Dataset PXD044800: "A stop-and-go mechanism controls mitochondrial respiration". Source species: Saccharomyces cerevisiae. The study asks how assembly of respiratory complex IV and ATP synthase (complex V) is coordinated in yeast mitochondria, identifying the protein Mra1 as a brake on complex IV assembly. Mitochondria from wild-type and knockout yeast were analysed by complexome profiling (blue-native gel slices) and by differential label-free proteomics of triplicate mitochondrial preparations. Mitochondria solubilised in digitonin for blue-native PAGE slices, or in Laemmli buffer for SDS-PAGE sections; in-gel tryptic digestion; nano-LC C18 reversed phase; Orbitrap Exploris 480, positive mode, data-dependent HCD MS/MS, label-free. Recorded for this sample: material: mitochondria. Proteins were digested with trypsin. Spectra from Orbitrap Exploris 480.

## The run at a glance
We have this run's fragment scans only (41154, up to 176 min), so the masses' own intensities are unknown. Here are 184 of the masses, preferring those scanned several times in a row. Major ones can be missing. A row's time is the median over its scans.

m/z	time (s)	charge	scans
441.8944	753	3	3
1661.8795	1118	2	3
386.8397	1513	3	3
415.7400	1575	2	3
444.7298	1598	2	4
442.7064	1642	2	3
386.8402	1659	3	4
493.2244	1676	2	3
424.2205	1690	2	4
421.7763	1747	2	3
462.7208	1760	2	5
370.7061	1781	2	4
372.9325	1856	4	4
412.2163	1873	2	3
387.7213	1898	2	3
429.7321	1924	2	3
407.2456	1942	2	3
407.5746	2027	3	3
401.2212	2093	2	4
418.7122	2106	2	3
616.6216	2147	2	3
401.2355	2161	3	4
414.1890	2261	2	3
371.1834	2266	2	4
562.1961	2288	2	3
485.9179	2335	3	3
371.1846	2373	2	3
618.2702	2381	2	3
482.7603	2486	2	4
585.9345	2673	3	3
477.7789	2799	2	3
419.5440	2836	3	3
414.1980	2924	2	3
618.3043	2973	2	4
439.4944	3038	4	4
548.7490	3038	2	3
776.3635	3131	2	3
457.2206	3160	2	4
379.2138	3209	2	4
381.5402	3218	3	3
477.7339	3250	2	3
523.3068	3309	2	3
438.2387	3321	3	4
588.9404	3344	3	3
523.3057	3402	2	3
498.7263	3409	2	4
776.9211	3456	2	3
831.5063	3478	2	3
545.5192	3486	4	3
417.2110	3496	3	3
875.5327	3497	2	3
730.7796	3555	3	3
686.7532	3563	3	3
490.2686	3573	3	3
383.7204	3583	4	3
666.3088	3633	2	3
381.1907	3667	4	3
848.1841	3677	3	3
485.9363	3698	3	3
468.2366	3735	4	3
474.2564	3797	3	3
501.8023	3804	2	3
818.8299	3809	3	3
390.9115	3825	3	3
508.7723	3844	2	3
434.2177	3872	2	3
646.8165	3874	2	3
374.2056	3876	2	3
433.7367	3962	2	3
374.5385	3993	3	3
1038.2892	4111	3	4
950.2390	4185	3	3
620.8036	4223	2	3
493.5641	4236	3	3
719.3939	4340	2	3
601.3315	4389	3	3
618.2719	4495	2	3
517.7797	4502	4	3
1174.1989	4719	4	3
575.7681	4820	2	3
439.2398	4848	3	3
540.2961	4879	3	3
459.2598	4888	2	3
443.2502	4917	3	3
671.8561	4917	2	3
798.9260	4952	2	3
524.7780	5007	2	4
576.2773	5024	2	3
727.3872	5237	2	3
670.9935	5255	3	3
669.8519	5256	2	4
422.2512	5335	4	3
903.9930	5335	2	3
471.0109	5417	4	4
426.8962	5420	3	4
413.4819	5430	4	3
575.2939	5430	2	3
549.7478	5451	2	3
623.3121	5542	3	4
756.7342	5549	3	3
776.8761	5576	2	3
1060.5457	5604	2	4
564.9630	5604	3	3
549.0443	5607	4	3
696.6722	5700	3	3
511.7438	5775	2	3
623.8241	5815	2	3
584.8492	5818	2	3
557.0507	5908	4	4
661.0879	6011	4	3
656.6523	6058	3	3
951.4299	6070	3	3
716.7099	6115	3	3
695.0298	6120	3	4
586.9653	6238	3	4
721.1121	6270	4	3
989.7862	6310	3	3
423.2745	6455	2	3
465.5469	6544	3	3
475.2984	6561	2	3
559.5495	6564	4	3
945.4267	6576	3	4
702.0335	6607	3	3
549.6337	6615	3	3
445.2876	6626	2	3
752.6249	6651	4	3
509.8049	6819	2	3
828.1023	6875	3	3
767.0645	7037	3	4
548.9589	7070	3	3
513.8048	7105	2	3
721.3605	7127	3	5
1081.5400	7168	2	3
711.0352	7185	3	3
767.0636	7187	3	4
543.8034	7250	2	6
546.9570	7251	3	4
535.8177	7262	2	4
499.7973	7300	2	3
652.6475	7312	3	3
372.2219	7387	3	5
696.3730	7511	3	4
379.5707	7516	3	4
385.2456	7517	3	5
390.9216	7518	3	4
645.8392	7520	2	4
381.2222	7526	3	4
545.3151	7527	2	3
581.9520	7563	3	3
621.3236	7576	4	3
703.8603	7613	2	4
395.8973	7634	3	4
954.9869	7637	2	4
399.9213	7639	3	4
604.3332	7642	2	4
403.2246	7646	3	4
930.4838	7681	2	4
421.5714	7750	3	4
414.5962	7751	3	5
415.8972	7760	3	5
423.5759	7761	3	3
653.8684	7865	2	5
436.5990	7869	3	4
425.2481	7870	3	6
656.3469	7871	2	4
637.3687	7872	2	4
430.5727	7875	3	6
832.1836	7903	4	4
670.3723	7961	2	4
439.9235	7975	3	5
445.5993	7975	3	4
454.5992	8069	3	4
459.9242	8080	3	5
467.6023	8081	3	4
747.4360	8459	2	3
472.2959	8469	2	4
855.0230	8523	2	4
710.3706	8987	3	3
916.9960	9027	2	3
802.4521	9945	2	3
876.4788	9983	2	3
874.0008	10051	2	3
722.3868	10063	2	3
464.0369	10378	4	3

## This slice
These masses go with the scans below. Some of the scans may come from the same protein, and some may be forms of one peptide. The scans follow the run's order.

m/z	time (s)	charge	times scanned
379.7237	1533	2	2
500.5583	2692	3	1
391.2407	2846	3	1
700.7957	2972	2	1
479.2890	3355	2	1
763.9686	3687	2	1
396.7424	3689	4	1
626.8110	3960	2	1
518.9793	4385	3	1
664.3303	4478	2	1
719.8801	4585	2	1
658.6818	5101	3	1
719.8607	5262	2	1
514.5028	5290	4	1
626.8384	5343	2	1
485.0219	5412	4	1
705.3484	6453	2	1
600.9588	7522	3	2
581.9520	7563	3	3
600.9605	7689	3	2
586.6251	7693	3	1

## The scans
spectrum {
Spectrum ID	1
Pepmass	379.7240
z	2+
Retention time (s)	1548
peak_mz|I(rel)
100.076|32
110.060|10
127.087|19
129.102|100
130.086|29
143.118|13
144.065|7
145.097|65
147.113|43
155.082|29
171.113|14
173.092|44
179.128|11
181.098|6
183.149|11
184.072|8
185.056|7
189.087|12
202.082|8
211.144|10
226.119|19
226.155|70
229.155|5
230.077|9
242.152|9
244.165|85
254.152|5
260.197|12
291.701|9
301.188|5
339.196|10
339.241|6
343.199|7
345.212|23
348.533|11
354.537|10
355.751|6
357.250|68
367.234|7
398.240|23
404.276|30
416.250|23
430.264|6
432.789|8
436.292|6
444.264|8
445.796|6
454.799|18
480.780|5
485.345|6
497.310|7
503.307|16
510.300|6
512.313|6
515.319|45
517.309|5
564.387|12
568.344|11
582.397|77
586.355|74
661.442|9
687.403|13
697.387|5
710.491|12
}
Peptide: ATAVATPK
Conf.: firm
Not ruled out: none close
Source protein: Cytochrome b-c1 complex subunit 1, mitochondrial (COR1, P07256)
Peak assignments:
| m/z | ion |
|---|---|
| 129.10 | y1-18 |
| 244.17 | y2 |
| 586.36 | y6 |
| 226.16 | y2-18 |
| 145.10 | a2 |
| 515.32 | y5 |
| 173.09 | b2 |
| 147.11 | y1 |
| 155.08 | b2-18 |
| 130.09 | y1-17 |
| 416.25 | y4 |
| 398.24 | y4-18 |
| 345.21 | y3 |
| 226.12 | b3-18 |
| 171.11 | int AV |
| 143.12 | int AV-28 |
| 687.40 | y7 |
| 568.34 | y6-18 |
| 242.15 | int AVA |
| 497.31 | y5-18 |
| 343.20 | b4 |

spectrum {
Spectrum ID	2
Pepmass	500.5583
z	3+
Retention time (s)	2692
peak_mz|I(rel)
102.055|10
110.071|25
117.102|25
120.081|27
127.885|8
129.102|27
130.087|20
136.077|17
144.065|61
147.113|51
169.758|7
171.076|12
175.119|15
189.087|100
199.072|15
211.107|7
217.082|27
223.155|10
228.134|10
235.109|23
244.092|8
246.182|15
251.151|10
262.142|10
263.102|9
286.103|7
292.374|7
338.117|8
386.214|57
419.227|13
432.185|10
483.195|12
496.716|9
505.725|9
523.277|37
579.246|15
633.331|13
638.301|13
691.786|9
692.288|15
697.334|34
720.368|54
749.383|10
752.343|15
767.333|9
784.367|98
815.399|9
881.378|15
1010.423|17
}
Peptide: VQDFEENDHPNR
Conf.: good
Not ruled out: none close
Source protein: Cytochrome b-c1 complex subunit 1, mitochondrial (COR1, P07256)
Peak assignments:
| m/z | ion |
|---|---|
| 386.21 | y3 |
| 523.28 | y4 |
| 120.08 | imm. F |
| 110.07 | imm. H |
| 1010.42 | y8 |
| 752.34 | y6 |
| 692.29 | y11-17^2+ |
| 175.12 | y1 |
| 579.25 | y9^2+ |
| 881.38 | y7 |
| 638.30 | y5 |
| 432.19 | y7-18^2+ |
| 228.13 | b2 |
| 262.14 | y4^2+ |
| 102.06 | imm. E |
| 505.73 | y8^2+ |
| 496.72 | y8-18^2+ |
| 691.79 | y11-18^2+ |
| 211.11 | b2-17 |

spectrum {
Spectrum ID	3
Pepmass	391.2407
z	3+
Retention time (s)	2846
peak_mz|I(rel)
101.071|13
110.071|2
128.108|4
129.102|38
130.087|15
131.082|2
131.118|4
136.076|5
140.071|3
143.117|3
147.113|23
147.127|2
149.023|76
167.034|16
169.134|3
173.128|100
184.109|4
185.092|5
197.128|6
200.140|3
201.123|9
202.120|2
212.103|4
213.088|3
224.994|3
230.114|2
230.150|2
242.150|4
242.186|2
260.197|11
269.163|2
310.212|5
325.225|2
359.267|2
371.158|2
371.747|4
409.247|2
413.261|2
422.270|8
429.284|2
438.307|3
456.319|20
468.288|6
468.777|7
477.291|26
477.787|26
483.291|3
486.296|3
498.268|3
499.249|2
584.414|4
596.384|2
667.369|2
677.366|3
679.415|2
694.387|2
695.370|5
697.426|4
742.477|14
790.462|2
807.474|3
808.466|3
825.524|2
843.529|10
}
Peptide: SLQTGTKPVLK
Conf.: firm
Not ruled out: none close
Source protein: Cytochrome b-c1 complex subunit 1, mitochondrial (COR1, P07256)
Peak assignments:
| m/z | ion |
|---|---|
| 173.13 | a2 |
| 129.10 | y1-18 |
| 477.79 | y9-17^2+ |
| 477.29 | y9-18^2+ |
| 147.11 | y1 |
| 456.32 | y4 |
| 130.09 | y1-17 |
| 742.48 | y7 |
| 101.07 | imm. Q |
| 260.20 | y2 |
| 843.53 | y8 |
| 201.12 | b2 |
| 422.27 | y8^2+ |
| 197.13 | int PV |
| 310.21 | int PVL |
| 584.41 | y5 |
| 242.15 | int LQ |
| 212.10 | int QT-18 |
| 371.75 | y7^2+ |
| 438.31 | y4-18 |
| 169.13 | int PV-28 |
| 486.30 | y9^2+ |
| 242.19 | y2-18 |
| 359.27 | y3 |
| 413.26 | y8-18^2+ |
| 230.11 | int QT |
| 202.12 | int QT-28 |
| 325.23 | int KPV |
| 230.15 | int TK |
| 825.52 | y8-18 |

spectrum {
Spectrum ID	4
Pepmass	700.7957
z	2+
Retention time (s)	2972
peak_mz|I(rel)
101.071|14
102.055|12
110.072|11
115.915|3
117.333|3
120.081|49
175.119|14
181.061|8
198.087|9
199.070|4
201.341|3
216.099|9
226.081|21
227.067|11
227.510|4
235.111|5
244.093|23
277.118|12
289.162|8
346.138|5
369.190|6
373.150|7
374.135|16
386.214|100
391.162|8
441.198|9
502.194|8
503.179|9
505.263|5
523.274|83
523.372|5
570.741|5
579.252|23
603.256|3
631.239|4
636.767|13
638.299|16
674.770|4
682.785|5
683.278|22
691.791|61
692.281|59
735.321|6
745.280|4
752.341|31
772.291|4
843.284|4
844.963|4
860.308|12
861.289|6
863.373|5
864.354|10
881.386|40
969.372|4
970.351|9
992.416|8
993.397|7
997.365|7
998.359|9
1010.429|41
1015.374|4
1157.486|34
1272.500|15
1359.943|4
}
Relative to scan 2, this peptide measures about 99.08 Da lighter. Recurring here: scan 2's y1, y3, y4, y5, y6, y7, y8 and y9^2+.
Peptide: QDFEENDHPNR
Conf.: firm
Not ruled out: none close
Source protein: Cytochrome b-c1 complex subunit 1, mitochondrial (COR1, P07256)
Peak assignments:
| m/z | ion |
|---|---|
| 386.21 | y3 |
| 523.27 | y4 |
| 691.79 | precursor-18^2+ |
| 692.28 | precursor-17^2+ |
| 120.08 | imm. F |
| 1010.43 | y8 |
| 881.39 | y7 |
| 1157.49 | y9 |
| 752.34 | y6 |
| 579.25 | y9^2+ |
| 244.09 | b2 |
| 226.08 | b2-18 |
| 638.30 | y5 |
| 374.14 | b3-17 |
| 175.12 | y1 |
| 101.07 | a1 |
| 636.77 | y10^2+ |
| 277.12 | int FE |
| 860.31 | b7-18 |
| 102.06 | imm. E |
| 110.07 | imm. H |
| 227.07 | b2-17 |
| 864.35 | y7-17 |
| 998.36 | b8-17 |
| 503.18 | b4-17 |
| 216.10 | a2 |
| 441.20 | y7^2+ |
| 992.42 | y8-18 |
| 391.16 | b3 |
| 289.16 | y2 |
| 502.19 | b4-18 |
| 997.37 | b8-18 |
| 993.40 | y8-17 |
| 373.15 | b3-18 |
| 735.32 | y6-17 |
| 369.19 | y3-17 |
| 861.29 | b7-17 |
| 863.37 | y7-18 |
| 505.26 | y4-18 |
| 570.74 | y9-17^2+ |
| 631.24 | b5-18 |
| 745.28 | b6-18 |
| 1015.37 | b8 |

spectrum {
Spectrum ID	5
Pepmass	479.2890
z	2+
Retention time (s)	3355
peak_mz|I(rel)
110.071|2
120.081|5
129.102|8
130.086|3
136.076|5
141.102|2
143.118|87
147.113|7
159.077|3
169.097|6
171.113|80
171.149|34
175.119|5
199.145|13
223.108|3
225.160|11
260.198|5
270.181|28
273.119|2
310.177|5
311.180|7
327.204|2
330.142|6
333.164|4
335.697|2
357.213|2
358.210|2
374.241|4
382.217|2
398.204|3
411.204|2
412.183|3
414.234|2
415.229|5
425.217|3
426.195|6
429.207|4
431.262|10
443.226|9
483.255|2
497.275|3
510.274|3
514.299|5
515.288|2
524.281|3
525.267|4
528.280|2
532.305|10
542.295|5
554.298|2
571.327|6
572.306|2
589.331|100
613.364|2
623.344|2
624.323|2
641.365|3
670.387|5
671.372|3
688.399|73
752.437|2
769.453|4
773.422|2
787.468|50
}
Peptide: AVVVGTGNIK
Conf.: firm
Not ruled out: none close
Source protein: Cytochrome b-c1 complex subunit 1, mitochondrial (COR1, P07256)
Peak assignments:
| m/z | ion |
|---|---|
| 589.33 | y6 |
| 143.12 | a2 |
| 171.11 | b2 |
| 688.40 | y7 |
| 787.47 | y8 |
| 171.15 | int VV-28 |
| 270.18 | b3 |
| 199.15 | int VV |
| 532.31 | y5 |
| 431.26 | y4 |
| 129.10 | y1-18 |
| 147.11 | y1 |
| 330.14 | int GTGN |
| 514.30 | y5-18 |
| 670.39 | y7-18 |
| 260.20 | y2 |
| 769.45 | y8-18 |
| 374.24 | y3 |
| 671.37 | y7-17 |
| 159.08 | int GT |
| 130.09 | y1-17 |
| 572.31 | y6-17 |
| 414.23 | y4-17 |
| 357.21 | y3-17 |
| 273.12 | int TGN |
| 515.29 | y5-17 |
| 335.70 | y7-18^2+ |

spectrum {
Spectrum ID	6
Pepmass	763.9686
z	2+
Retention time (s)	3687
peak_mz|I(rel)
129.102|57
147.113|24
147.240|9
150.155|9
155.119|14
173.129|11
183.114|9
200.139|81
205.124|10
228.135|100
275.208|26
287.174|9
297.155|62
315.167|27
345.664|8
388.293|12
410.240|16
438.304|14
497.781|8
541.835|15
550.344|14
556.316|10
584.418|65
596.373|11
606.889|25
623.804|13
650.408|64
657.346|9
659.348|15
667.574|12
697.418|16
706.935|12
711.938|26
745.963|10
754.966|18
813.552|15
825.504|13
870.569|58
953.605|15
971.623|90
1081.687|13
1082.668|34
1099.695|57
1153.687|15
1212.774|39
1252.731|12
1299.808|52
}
Peptide: NLSLQTGTKPVLKK
Conf.: firm
Not ruled out: none close
Source protein: Cytochrome b-c1 complex subunit 1, mitochondrial (COR1, P07256)
Peak assignments:
| m/z | ion |
|---|---|
| 228.14 | b2 |
| 971.62 | y9 |
| 200.14 | a2 |
| 584.42 | y5 |
| 650.41 | y12^2+ |
| 297.16 | b3-18 |
| 870.57 | y8 |
| 1099.70 | y10 |
| 129.10 | y1-18 |
| 1299.81 | y12 |
| 1212.77 | y11 |
| 1082.67 | y10-17 |
| 315.17 | b3 |
| 275.21 | y2 |
| 606.89 | y11^2+ |
| 147.11 | y1 |
| 754.97 | precursor-18^2+ |
| 410.24 | b4-18 |
| 813.55 | y7 |
| 953.61 | y9-18 |
| 541.84 | y10-17^2+ |
| 550.34 | y10^2+ |
| 1081.69 | y10-18 |
| 1252.73 | b12 |
| 388.29 | y3 |
| 706.94 | y13^2+ |
| 556.32 | b5 |
| 657.35 | b6 |
| 287.17 | a3 |

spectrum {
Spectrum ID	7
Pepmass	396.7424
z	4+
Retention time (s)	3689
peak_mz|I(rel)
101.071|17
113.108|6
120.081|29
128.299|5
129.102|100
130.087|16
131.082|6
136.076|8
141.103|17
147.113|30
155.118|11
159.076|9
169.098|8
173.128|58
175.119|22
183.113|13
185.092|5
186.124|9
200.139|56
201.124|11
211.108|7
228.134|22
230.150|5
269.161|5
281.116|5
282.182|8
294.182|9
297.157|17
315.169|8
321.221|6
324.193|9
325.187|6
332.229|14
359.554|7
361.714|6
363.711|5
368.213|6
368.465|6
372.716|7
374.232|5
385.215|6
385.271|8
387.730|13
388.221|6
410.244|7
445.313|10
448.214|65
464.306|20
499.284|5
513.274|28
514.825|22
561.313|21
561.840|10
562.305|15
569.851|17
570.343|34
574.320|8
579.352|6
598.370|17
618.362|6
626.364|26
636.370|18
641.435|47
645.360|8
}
Compared with scan 6, this peptide measures about 57.02 Da heavier. The peaks in common include that scan's b2, b3 and y1. Moved by the same mass: scan 6's y2 to 332.23, y3 to 445.31, y5 to 641.44.
Peptide: NLSLQTGTKPVLK[Carbamidomethyl]K
Conf.: good
Not ruled out: none close
Source protein: Cytochrome b-c1 complex subunit 1, mitochondrial (COR1, P07256)
Peak assignments:
| m/z | ion |
|---|---|
| 129.10 | y1-18 |
| 200.14 | a2 |
| 641.44 | y5 |
| 570.34 | y10-17^2+ |
| 147.11 | y1 |
| 514.83 | y9^2+ |
| 228.13 | b2 |
| 561.31 | b11-18^2+ |
| 464.31 | y8^2+ |
| 297.16 | b3-18 |
| 569.85 | y10-18^2+ |
| 101.07 | imm. Q |
| 130.09 | y1-17 |
| 332.23 | y2 |
| 445.31 | y3 |
| 385.27 | y6^2+ |
| 315.17 | b3 |
| 410.24 | b4-18 |
| 211.11 | b2-17 |
| 388.22 | int TGTK |
| 618.36 | b12-17^2+ |
| 321.22 | y5^2+ |

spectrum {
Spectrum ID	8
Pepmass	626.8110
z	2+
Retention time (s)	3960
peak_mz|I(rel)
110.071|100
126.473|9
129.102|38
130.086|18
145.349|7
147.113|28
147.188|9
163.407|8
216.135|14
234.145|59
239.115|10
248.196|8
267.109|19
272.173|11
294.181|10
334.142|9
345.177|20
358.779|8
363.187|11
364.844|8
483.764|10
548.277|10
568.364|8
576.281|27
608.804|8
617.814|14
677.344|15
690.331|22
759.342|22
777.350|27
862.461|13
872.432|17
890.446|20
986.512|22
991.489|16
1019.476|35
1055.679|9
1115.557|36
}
Peptide: HED[Dehydrated]LVNSIESK
Conf.: good
Not ruled out: none close
Source protein: Cytochrome b-c1 complex subunit 1, mitochondrial (COR1, P07256)
Peak assignments:
| m/z | ion |
|---|---|
| 110.07 | imm. H |
| 234.15 | y2 |
| 129.10 | y1-18 |
| 1115.56 | y10 |
| 1019.48 | b9 |
| 147.11 | y1 |
| 777.35 | b7 |
| 576.28 | b5 |
| 986.51 | y9 |
| 690.33 | b6 |
| 759.34 | b7-18 |
| 890.45 | b8 |
| 345.18 | y3-18 |
| 267.11 | b2 |
| 130.09 | y1-17 |
| 872.43 | b8-18 |
| 991.49 | a9 |
| 677.34 | y6 |
| 617.81 | precursor-18^2+ |
| 216.14 | y2-18 |
| 363.19 | y3 |
| 239.12 | a2 |

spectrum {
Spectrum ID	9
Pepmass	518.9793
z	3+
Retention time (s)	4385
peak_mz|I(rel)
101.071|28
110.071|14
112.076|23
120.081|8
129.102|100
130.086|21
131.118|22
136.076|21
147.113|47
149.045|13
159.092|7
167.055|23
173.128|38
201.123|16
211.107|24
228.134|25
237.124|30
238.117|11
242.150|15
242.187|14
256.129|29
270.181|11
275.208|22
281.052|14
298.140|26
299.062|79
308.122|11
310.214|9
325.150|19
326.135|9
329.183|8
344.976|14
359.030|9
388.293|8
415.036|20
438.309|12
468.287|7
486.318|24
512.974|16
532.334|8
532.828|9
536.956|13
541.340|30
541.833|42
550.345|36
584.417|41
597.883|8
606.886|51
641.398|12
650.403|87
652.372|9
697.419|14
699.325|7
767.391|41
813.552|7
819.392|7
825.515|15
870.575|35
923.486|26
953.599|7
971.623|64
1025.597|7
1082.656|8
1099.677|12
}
Compared with scan 6, the neutral mass is about 27.99 Da heavier. Recurring here: that scan's y5, y7, y8, y9, y10, y10^2+, y11^2+ and y12^2+. Moved by the same mass: scan 6's b2 to 256.13.
Peptide: [Formyl]-NLSLQTGTKPVLKK
Conf.: fair
Not ruled out: none close
Source protein: Cytochrome b-c1 complex subunit 1, mitochondrial (COR1, P07256), if the peptide is right
Peak assignments:
| m/z | ion |
|---|---|
| 129.10 | y1-18 |
| 650.40 | y12^2+ |
| 971.62 | y9 |
| 606.89 | y11^2+ |
| 147.11 | y1 |
| 541.83 | y10-17^2+ |
| 584.42 | y5 |
| 173.13 | int LS-28 |
| 550.35 | y10^2+ |
| 870.58 | y8 |
| 541.34 | y10-18^2+ |
| 256.13 | b2 |
| 101.07 | imm. Q |
| 228.13 | a2 |
| 486.32 | y9^2+ |
| 275.21 | y2 |
| 130.09 | y1-17 |
| 325.15 | b3-18 |
| 201.12 | int LS |
| 512.97 | precursor-18^3+ |
| 242.15 | int LQ |
| 242.19 | int LK |
| 641.40 | y12-18^2+ |
| 438.31 | int KPVL |
| 1099.68 | y10 |
| 238.12 | b2-18 |
| 326.14 | b3-17 |
| 310.21 | int PVL |
| 388.29 | y3 |
| 597.88 | y11-18^2+ |
| 1082.66 | y10-17 |
| 329.18 | int SLQ |
| 813.55 | y7 |

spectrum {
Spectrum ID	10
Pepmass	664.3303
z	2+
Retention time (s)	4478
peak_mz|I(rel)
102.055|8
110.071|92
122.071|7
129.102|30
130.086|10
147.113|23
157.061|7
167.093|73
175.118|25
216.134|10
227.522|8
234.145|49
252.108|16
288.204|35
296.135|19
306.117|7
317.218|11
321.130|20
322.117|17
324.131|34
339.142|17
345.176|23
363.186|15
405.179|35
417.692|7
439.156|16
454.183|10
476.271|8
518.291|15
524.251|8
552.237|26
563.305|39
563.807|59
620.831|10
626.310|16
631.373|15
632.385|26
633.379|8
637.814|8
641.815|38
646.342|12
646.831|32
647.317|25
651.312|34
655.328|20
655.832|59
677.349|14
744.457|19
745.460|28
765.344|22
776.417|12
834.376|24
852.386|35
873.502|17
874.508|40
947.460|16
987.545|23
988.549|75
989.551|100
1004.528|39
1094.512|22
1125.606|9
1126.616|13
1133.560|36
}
Relative to scan 8, this peptide measures about 75.04 Da heavier. The peaks in common include that scan's y1, y2, y3 and y6. Shifted by that mass: scan 8's b5 to 651.31, b7 to 852.39, b9 to 1094.51.
Peptide: H[Carbamidomethyl]EDLVNSIESK
Conf.: fair
Not ruled out: [Carbamidomethyl]-HEDLVNSIESK [speculative]
Source protein: Cytochrome b-c1 complex subunit 1, mitochondrial (COR1, P07256)
Peak assignments, taking the likeliest candidate:
| m/z | ion |
|---|---|
| 110.07 | imm. H |
| 167.09 | a1 |
| 234.15 | y2 |
| 563.31 | y5 |
| 1004.53 | y9 |
| 1133.56 | y10 |
| 852.39 | b7 |
| 651.31 | b5 |
| 324.13 | b2 |
| 129.10 | y1-18 |
| 552.24 | b4 |
| 834.38 | b7-18 |
| 147.11 | y1 |
| 345.18 | y3-18 |
| 1094.51 | b9 |
| 655.33 | precursor-18^2+ |
| 296.14 | a2 |
| 439.16 | b3 |
| 947.46 | b8-18 |
| 363.19 | y3 |
| 677.35 | y6 |
| 776.42 | y7 |
| 130.09 | y1-17 |
| 216.13 | y2-18 |
| 476.27 | y4 |
| 524.25 | a4 |
| 102.06 | imm. E |
| 417.69 | b7-18^2+ |
| 306.12 | b2-18 |

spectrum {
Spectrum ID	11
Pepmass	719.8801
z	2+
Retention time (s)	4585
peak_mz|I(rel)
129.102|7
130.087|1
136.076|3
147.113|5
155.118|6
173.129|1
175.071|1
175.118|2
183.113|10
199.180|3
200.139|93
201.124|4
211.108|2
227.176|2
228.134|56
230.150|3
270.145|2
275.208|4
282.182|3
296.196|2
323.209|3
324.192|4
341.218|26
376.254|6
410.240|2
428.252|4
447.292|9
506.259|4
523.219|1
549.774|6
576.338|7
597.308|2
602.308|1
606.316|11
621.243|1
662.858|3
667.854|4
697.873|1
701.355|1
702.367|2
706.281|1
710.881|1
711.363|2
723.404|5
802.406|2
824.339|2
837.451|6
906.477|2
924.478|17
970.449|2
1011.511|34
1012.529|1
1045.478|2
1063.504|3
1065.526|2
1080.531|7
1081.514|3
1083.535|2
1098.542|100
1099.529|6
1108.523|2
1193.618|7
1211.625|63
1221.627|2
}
Peptide: NLLSSSNFEATKK
Conf.: firm
Not ruled out: none close
Source protein: Cytochrome b-c1 complex subunit 1, mitochondrial (COR1, P07256)
Peak assignments:
| m/z | ion |
|---|---|
| 1098.54 | y10 |
| 200.14 | a2 |
| 1211.63 | y11 |
| 228.13 | b2 |
| 1011.51 | y9 |
| 341.22 | b3 |
| 924.48 | y8 |
| 606.32 | y11^2+ |
| 183.11 | int LS-18 |
| 447.29 | y4 |
| 576.34 | y5 |
| 1193.62 | y11-18 |
| 1080.53 | y10-18 |
| 129.10 | y1-18 |
| 549.77 | y10^2+ |
| 837.45 | y7 |
| 376.25 | y3 |
| 723.40 | y6 |
| 147.11 | y1 |
| 506.26 | y9^2+ |
| 275.21 | y2 |
| 428.25 | b4 |
| 201.12 | int LS |
| 324.19 | b3-17 |
| 323.21 | b3-18 |
| 1081.51 | y10-17 |
| 230.15 | int TK |
| 199.18 | int LL-28 |
| 1063.50 | b10 |
| 662.86 | y12^2+ |
| 211.11 | b2-17 |
| 410.24 | b4-18 |
| 711.36 | precursor-17^2+ |
| 227.18 | int LL |
| 597.31 | y11-18^2+ |
| 602.31 | b6 |
| 710.88 | precursor-18^2+ |
| 173.13 | int LS-28 |
| 130.09 | y1-17 |
| 175.07 | int SS |

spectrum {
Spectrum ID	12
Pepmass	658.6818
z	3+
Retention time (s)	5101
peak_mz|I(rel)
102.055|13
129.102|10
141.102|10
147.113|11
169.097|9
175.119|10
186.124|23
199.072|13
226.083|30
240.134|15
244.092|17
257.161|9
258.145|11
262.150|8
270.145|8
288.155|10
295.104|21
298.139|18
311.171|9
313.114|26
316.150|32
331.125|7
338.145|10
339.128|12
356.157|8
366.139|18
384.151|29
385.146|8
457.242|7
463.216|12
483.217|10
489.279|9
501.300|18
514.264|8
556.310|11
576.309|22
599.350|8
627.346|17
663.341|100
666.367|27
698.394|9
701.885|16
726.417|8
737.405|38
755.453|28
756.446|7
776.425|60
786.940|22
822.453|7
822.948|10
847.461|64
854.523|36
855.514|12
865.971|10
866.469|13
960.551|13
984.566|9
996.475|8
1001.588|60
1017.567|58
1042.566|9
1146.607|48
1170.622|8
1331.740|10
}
Peptide: ENSAVAAK[Carbamidomethyl]EGLALSSNISR
Conf.: fair
Not ruled out: none close
Source protein: Cytochrome b-c1 complex subunit 1, mitochondrial (COR1, P07256), if the peptide is right
Peak assignments:
| m/z | ion |
|---|---|
| 663.34 | y6 |
| 847.46 | y8 |
| 776.43 | y7 |
| 1017.57 | y10 |
| 1146.61 | y11 |
| 737.41 | y14^2+ |
| 226.08 | b2-18 |
| 384.15 | b4-18 |
| 666.37 | y12^2+ |
| 313.11 | b3-18 |
| 576.31 | y5 |
| 786.94 | y15^2+ |
| 244.09 | b2 |
| 701.89 | y13^2+ |
| 240.13 | int SAV-18 |
| 102.06 | a1 |
| 866.47 | y17^2+ isotope |
| 960.55 | y9 |
| 258.15 | int SAV |
| 865.97 | y17^2+ |
| 483.22 | b5-18 |
| 175.12 | y1 |
| 822.95 | y16^2+ isotope |
| 288.16 | int LSS |
| 1331.74 | y12 |
| 489.28 | y4 |
| 257.16 | int AK[Carbamidomethyl] |
| 270.15 | int LSS-18 |
| 262.15 | y2 |
| 996.48 | b10-18 |
| 822.45 | y16^2+ |
| 331.13 | b3 |
| 457.24 | int AAK[Carbamidomethyl]E |

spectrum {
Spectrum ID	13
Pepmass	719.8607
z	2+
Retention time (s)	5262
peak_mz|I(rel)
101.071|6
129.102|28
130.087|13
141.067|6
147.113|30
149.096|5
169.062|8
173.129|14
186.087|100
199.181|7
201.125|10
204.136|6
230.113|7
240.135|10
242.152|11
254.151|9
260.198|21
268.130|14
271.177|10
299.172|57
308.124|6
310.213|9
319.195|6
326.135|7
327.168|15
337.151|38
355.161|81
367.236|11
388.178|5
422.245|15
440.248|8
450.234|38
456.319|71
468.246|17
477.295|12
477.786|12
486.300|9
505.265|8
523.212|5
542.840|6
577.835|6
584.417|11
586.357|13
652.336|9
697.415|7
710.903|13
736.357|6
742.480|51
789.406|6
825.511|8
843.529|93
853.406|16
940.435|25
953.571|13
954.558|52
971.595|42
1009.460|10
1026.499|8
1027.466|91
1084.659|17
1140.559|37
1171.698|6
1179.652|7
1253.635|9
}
Peptide: ANLLSSSNFE[Carbamidomethyl]ATK
Conf.: good
Not ruled out: none close
Source protein: Cytochrome b-c1 complex subunit 1, mitochondrial (COR1, P07256)
Peak assignments:
| m/z | ion |
|---|---|
| 186.09 | b2 |
| 1027.47 | y9 |
| 299.17 | b3 |
| 1140.56 | y10 |
| 147.11 | y1 |
| 129.10 | y1-18 |
| 940.44 | y8 |
| 853.41 | y7 |
| 130.09 | y1-17 |
| 271.18 | a3 |
| 1009.46 | y9-18 |
| 1253.64 | y11 |
| 652.34 | y5 |
| 505.27 | y4 |
| 169.06 | b2-17 |
| 319.20 | y3 |

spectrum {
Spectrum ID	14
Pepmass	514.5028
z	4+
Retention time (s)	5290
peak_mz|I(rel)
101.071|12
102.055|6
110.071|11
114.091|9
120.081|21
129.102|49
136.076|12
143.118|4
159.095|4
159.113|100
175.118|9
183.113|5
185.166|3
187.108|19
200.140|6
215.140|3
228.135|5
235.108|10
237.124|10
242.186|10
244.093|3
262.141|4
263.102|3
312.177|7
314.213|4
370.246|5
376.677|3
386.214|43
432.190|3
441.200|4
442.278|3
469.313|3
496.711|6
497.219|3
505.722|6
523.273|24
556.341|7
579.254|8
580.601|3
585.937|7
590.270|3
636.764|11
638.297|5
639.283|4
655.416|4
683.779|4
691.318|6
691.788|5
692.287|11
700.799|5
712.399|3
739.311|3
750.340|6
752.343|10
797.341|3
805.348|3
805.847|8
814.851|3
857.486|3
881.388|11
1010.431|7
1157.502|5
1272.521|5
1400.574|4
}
Compared with scan 2, this peptide measures about 555.33 Da heavier. Shared peaks include scan 2's y4, y4^2+, y5, y6, y7, y8, y8^2+ and y9^2+.
Peptide: SVLKQVQDFEENDHPNR
Conf.: firm
Not ruled out: none close
Source protein: Cytochrome b-c1 complex subunit 1, mitochondrial (COR1, P07256)
Peak assignments:
| m/z | ion |
|---|---|
| 159.11 | a2 |
| 386.21 | y3 |
| 523.27 | y4 |
| 120.08 | imm. F |
| 187.11 | b2 |
| 101.07 | imm. Q |
| 692.29 | y11-17^2+ |
| 636.76 | y10^2+ |
| 881.39 | y7 |
| 110.07 | imm. H |
| 242.19 | int LK |
| 235.11 | int DF-28 |
| 752.34 | y6 |
| 175.12 | y1 |
| 579.25 | y9^2+ |
| 805.85 | y13-17^2+ |
| 1010.43 | y8 |
| 556.34 | b5 |
| 585.94 | y14^3+ |
| 505.72 | y8^2+ |
| 750.34 | y12^2+ |
| 200.14 | int QV-28 |
| 496.71 | y8-18^2+ |
| 102.06 | imm. E |
| 638.30 | y5 |
| 700.80 | y11^2+ |
| 370.25 | int LKQ |
| 1272.52 | y10 |
| 228.14 | int QV |
| 691.79 | y11-18^2+ |
| 1157.50 | y9 |
| 655.42 | b6 |
| 441.20 | y7^2+ |
| 262.14 | y4^2+ |
| 1400.57 | y11 |
| 244.09 | int QD |
| 376.68 | y6^2+ |
| 263.10 | int DF |
| 805.35 | y13-18^2+ |
| 469.31 | int VLKQ |
| 432.19 | y7-18^2+ |

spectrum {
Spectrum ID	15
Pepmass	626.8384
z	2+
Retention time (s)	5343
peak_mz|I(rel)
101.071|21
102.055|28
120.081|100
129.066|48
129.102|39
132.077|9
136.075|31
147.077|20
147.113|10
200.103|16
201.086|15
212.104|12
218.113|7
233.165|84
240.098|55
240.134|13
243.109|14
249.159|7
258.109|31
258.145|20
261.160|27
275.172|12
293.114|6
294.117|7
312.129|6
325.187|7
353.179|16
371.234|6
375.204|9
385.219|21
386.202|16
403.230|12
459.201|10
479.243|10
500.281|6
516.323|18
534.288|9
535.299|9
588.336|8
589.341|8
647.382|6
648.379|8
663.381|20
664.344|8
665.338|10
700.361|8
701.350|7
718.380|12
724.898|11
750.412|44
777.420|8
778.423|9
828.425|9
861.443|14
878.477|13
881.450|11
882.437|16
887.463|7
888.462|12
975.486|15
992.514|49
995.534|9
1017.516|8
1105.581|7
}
Peptide: FLNQSFIQQK
Conf.: firm
Not ruled out: none close
Source protein: Cytochrome b-c1 complex subunit 1, mitochondrial (COR1, P07256)
Peak assignments:
| m/z | ion |
|---|---|
| 120.08 | imm. F |
| 233.17 | a2 |
| 992.51 | y8 |
| 750.41 | y6 |
| 129.10 | y1-18 |
| 261.16 | b2 |
| 385.22 | y3-18 |
| 101.07 | imm. Q |
| 258.15 | y2-17 |
| 663.38 | y5 |
| 516.32 | y4 |
| 386.20 | y3-17 |
| 975.49 | y8-17 |
| 243.11 | int NQ |
| 861.44 | y7-17 |
| 878.48 | y7 |
| 275.17 | y2 |
| 403.23 | y3 |
| 147.11 | y1 |
| 375.20 | b3 |
| 1105.58 | y9 |

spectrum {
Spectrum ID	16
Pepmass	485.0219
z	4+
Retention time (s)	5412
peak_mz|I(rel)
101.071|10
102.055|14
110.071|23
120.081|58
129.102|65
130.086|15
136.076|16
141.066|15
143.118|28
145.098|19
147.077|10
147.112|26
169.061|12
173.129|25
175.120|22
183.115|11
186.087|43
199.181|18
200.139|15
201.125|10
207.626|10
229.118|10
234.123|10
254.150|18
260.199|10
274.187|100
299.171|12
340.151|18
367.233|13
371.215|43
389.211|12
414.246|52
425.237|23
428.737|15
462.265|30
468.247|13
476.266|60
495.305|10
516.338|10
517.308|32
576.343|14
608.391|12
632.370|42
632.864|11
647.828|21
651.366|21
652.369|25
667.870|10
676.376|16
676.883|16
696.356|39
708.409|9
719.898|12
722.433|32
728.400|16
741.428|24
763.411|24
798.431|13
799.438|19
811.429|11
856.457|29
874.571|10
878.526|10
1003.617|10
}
Relative to scan 13, this peptide measures about 498.35 Da heavier. The peaks in common include scan 13's b2, b3 and y1. Shifted by that mass: scan 13's y4 to 1003.62 (y9 here).
Peptide: ANLLSSSNFEATKKSVLK
Conf.: firm
Not ruled out: none close
Source protein: Cytochrome b-c1 complex subunit 1, mitochondrial (COR1, P07256)
Peak assignments:
| m/z | ion |
|---|---|
| 129.10 | y1-18 |
| 120.08 | imm. F |
| 186.09 | b2 |
| 147.11 | y1 |
| 763.41 | y14^2+ |
| 676.88 | y12^2+ isotope |
| 676.38 | y12^2+ |
| 130.09 | y1-17 |
| 102.06 | imm. E |
| 169.06 | b2-17 |
| 719.90 | y13^2+ |
| 299.17 | b3 |
| 632.86 | y11^2+ |
| 811.43 | y15-17^2+ |
| 260.20 | y2 |
| 1003.62 | y9 |
| 874.57 | y8 |
| 667.87 | y12-17^2+ |

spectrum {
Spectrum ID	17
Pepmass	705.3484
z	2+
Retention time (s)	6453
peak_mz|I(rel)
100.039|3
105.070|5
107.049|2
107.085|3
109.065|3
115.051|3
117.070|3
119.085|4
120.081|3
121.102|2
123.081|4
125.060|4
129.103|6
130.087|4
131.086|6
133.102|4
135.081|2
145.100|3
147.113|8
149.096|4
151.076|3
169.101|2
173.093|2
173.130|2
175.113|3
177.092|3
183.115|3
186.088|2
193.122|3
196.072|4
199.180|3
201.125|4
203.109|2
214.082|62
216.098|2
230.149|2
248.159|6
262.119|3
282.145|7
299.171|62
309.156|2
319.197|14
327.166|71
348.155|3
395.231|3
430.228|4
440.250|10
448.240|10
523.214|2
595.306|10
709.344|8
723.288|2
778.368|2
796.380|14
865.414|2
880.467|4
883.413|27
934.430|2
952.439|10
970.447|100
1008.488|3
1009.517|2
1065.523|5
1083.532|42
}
Peptide: [Formyl]-ANLLSSSNFEATK
Conf.: good
Not ruled out: none close
Source protein: Cytochrome b-c1 complex subunit 1, mitochondrial (COR1, P07256)
Peak assignments:
| m/z | ion |
|---|---|
| 970.45 | y9 |
| 327.17 | b3 |
| 214.08 | b2 |
| 299.17 | a3 |
| 1083.53 | y10 |
| 883.41 | y8 |
| 796.38 | y7 |
| 319.20 | y3 |
| 952.44 | y9-18 |
| 448.24 | y4 |
| 440.25 | b4 |
| 595.31 | y5 |
| 709.34 | y6 |
| 147.11 | y1 |
| 248.16 | y2 |
| 129.10 | y1-18 |
| 1065.52 | y10-18 |
| 196.07 | b2-18 |
| 201.13 | int LS |
| 430.23 | y4-18 |
| 130.09 | y1-17 |
| 100.04 | b1 |
| 262.12 | int NF |
| 120.08 | imm. F |
| 348.16 | int FEA |
| 309.16 | b3-18 |
| 778.37 | y7-18 |
| 173.13 | int LS-28 |
| 230.15 | y2-18 |
| 173.09 | int AT |
| 186.09 | a2 |

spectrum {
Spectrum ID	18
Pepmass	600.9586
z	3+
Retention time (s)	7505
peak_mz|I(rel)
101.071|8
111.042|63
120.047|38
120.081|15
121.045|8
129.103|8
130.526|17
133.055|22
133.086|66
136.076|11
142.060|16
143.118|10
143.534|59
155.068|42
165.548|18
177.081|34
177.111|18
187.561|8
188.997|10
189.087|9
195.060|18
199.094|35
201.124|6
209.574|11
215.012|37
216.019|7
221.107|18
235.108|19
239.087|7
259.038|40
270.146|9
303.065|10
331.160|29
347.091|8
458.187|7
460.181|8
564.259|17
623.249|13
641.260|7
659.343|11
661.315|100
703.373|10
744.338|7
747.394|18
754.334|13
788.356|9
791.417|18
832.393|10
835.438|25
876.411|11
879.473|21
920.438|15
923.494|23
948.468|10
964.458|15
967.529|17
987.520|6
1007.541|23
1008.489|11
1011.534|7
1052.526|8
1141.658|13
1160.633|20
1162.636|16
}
Peptide: DFQSYIVSSLPGSTD[Carbamidomethyl]K
Conf.: speculative
Not ruled out: none close
Source protein: Cytochrome b-c1 complex subunit 1, mitochondrial (COR1, P07256), if the peptide is right
Peak assignments:
| m/z | ion |
|---|---|
| 661.32 | y6 |
| 331.16 | y6^2+ |
| 1160.63 | y11 |
| 235.11 | a2 |
| 564.26 | y5 |
| 120.08 | imm. F |
| 754.33 | b6 |
| 623.25 | b5-18 |
| 136.08 | imm. Y |
| 948.47 | y9 |
| 460.18 | b4-18 |
| 129.10 | y1-18 |
| 101.07 | imm. Q |
| 641.26 | b5 |

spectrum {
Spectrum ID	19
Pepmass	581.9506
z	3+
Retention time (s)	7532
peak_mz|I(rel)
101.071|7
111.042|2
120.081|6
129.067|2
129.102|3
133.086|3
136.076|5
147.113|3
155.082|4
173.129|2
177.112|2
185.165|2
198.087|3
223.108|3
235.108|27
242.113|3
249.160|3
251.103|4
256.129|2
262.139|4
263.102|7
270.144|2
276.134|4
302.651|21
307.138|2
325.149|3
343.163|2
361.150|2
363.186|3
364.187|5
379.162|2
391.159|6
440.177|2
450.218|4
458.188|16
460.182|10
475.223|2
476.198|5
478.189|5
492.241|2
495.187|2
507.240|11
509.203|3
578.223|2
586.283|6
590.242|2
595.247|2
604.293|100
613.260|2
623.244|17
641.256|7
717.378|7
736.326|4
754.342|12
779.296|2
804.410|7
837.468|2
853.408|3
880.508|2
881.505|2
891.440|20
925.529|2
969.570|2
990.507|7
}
Peptide: DFQSYIVSSLPGSTDK
Conf.: firm
Not ruled out: none close
Source protein: Cytochrome b-c1 complex subunit 1, mitochondrial (COR1, P07256)
Peak assignments:
| m/z | ion |
|---|---|
| 604.29 | y6 |
| 235.11 | a2 |
| 302.65 | y6^2+ |
| 891.44 | y9 |
| 623.24 | b5-18 |
| 458.19 | int PGSTD |
| 754.34 | b6 |
| 507.24 | y5 |
| 460.18 | b4-18 |
| 804.41 | y8 |
| 263.10 | b2 |
| 101.07 | imm. Q |
| 641.26 | b5 |
| 717.38 | y7 |
| 990.51 | y10 |
| 120.08 | imm. F |
| 586.28 | y6-18 |
| 391.16 | b3 |
| 478.19 | b4 |
| 136.08 | imm. Y |
| 364.19 | int SYI |
| 450.22 | y4 |
| 155.08 | int PG |
| 262.14 | y2 |
| 276.13 | int FQ |
| 736.33 | b6-18 |
| 251.10 | int SY |
| 147.11 | y1 |
| 363.19 | y3 |
| 129.10 | y1-18 |
| 223.11 | int SY-28 |
| 242.11 | int PGS |
| 853.41 | b7 |
| 361.15 | int QSY-18 |
| 343.16 | int PGST |
| 379.16 | int QSY |
| 492.24 | int QSYI |
| 613.26 | a5 |

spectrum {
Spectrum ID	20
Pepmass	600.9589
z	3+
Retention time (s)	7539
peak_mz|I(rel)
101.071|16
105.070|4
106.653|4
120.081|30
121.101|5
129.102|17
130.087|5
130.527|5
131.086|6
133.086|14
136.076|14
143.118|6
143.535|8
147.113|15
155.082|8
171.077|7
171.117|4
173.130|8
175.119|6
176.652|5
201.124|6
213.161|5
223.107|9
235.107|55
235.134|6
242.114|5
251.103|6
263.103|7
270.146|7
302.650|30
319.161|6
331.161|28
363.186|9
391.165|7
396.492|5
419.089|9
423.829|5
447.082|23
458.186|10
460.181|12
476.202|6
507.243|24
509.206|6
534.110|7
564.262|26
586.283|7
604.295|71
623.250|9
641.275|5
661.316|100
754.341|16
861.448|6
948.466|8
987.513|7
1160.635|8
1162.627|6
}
Against scan 19, the neutral mass is about 57.02 Da heavier. The peaks in common include scan 19's b2, b3, b6 and y1. Moved by the same mass, divided by the ion's charge: scan 19's y2 to 319.16, y4 to 507.24, y5 to 564.26, y6 to 661.32, y6^2+ to 331.16.
Peptide: DFQSYIVSSLPGSTD[Carbamidomethyl]K
Conf.: fair
Not ruled out: none close
Source protein: Cytochrome b-c1 complex subunit 1, mitochondrial (COR1, P07256), if the peptide is right
Peak assignments:
| m/z | ion |
|---|---|
| 661.32 | y6 |
| 235.11 | a2 |
| 120.08 | imm. F |
| 331.16 | y6^2+ |
| 564.26 | y5 |
| 507.24 | y4 |
| 129.10 | y1-18 |
| 754.34 | b6 |
| 101.07 | imm. Q |
| 147.11 | y1 |
| 136.08 | imm. Y |
| 460.18 | b4-18 |
| 223.11 | int SY-28 |
| 623.25 | b5-18 |
| 173.13 | int SL-28 |
| 948.47 | y9 |
| 155.08 | int PG |
| 1160.64 | y11 |
| 263.10 | b2 |
| 391.17 | b3 |
| 319.16 | y2 |
| 251.10 | int SY |
| 201.12 | int SL |
| 242.11 | int PGS |
| 130.09 | y1-17 |
| 213.16 | int IV |

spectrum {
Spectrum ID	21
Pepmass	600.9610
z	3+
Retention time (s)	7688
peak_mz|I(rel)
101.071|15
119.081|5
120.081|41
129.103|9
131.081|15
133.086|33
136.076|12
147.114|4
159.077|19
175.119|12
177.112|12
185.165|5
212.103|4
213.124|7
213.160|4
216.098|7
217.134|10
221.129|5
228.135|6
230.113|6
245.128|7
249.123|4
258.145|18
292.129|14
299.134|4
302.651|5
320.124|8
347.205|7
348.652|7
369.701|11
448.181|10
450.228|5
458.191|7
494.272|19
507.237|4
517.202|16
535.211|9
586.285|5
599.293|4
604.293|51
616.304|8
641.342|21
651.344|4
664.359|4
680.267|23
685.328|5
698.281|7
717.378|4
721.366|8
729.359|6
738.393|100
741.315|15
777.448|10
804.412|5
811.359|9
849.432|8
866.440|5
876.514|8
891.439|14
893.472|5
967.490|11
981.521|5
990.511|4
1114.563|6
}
Peptide: [Carbamidomethyl]-DFQSYIVSSLPGSTDK
Conf.: tentative
Not ruled out: D[Carbamidomethyl]FQSYIVSSLPGSTDK [speculative]
Source protein: Cytochrome b-c1 complex subunit 1, mitochondrial (COR1, P07256), if the peptide is right
Peak assignments, taking the likeliest candidate:
| m/z | ion |
|---|---|
| 604.29 | y6 |
| 120.08 | imm. F |
| 680.27 | b5-18 |
| 517.20 | b4-18 |
| 101.07 | imm. Q |
| 292.13 | a2 |
| 891.44 | y9 |
| 136.08 | imm. Y |
| 448.18 | b3 |
| 129.10 | y1-18 |
| 811.36 | b6 |
| 535.21 | b4 |
| 320.12 | b2 |
| 458.19 | int PGSTD |
| 698.28 | b5 |
| 302.65 | y6^2+ |
| 586.29 | y6-18 |
| 804.41 | y8 |
| 450.23 | y4 |
| 717.38 | y7 |
| 507.24 | y5 |
| 990.51 | y10 |
| 147.11 | y1 |

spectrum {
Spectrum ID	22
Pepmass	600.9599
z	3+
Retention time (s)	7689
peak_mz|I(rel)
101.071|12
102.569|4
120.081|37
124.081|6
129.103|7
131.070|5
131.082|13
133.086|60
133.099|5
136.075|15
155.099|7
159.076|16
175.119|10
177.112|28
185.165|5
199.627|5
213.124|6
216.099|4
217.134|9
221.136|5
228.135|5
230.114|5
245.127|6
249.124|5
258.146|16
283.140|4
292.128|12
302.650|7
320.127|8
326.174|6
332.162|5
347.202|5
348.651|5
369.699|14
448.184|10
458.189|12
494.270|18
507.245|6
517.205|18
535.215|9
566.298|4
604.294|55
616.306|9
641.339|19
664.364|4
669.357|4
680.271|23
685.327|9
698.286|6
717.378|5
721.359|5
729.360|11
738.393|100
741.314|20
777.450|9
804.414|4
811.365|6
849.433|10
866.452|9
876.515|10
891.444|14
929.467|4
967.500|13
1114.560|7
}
Peptide: [Carbamidomethyl]-DFQSYIVSSLPGSTDK
Conf.: tentative
Not ruled out: D[Carbamidomethyl]FQSYIVSSLPGSTDK [speculative]
Source protein: Cytochrome b-c1 complex subunit 1, mitochondrial (COR1, P07256), if the peptide is right
Peak assignments, taking the likeliest candidate:
| m/z | ion |
|---|---|
| 604.29 | y6 |
| 120.08 | imm. F |
| 680.27 | b5-18 |
| 517.21 | b4-18 |
| 136.08 | imm. Y |
| 891.44 | y9 |
| 101.07 | imm. Q |
| 292.13 | a2 |
| 458.19 | int PGSTD |
| 448.18 | b3 |
| 535.22 | b4 |
| 320.13 | b2 |
| 129.10 | y1-18 |
| 302.65 | y6^2+ |
| 698.29 | b5 |
| 811.37 | b6 |
| 507.25 | y5 |
| 717.38 | y7 |
| 804.41 | y8 |

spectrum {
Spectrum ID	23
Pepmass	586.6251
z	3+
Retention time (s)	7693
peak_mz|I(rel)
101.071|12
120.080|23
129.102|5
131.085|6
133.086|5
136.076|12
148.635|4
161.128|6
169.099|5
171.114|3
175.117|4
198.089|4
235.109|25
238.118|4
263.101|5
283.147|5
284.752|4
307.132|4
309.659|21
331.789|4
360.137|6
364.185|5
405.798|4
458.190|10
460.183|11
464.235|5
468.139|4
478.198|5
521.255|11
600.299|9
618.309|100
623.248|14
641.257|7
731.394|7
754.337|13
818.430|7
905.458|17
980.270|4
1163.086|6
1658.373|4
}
Peptide: unassigned

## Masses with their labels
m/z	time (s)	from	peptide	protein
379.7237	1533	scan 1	ATAVATPK	COR1
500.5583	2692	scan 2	VQDFEENDHPNR	COR1
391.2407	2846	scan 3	SLQTGTKPVLK	COR1
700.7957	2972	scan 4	QDFEENDHPNR	COR1
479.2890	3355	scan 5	AVVVGTGNIK	COR1
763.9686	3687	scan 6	NLSLQTGTKPVLKK	COR1
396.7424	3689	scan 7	NLSLQTGTKPVLK[Carbamidomethyl]K	COR1
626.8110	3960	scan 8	HED[Dehydrated]LVNSIESK	COR1
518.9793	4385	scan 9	[Formyl]-NLSLQTGTKPVLKK (uncertain)	COR1, if the peptide is right
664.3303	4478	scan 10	H[Carbamidomethyl]EDLVNSIESK (site uncertain)	COR1
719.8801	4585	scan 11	NLLSSSNFEATKK	COR1
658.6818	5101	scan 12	ENSAVAAK[Carbamidomethyl]EGLALSSNISR (uncertain)	COR1, if the peptide is right
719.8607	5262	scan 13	ANLLSSSNFE[Carbamidomethyl]ATK	COR1
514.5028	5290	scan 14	SVLKQVQDFEENDHPNR	COR1
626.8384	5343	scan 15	FLNQSFIQQK	COR1
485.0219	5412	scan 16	ANLLSSSNFEATKKSVLK	COR1
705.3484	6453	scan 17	[Formyl]-ANLLSSSNFEATK	COR1
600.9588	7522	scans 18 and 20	DFQSYIVSSLPGSTD[Carbamidomethyl]K (uncertain)	COR1, if the peptide is right
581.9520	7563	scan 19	DFQSYIVSSLPGSTDK	COR1
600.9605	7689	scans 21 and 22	[Carbamidomethyl]-DFQSYIVSSLPGSTDK (only a guess)	COR1, if the peptide is right
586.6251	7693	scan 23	no label	-

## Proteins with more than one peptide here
- Scans 1, 2, 3, 4, 5, 6, 7, 8, 10, 11, 13, 14, 15, 16, 17 and 19: 13 peptides of Cytochrome b-c1 complex subunit 1, mitochondrial (COR1, P07256). These scans cover residues 19-26, 100-115, 119-159 and 206-240 of its 457 residues. Scans 9, 12, 18, 20, 21 and 22 may belong here too.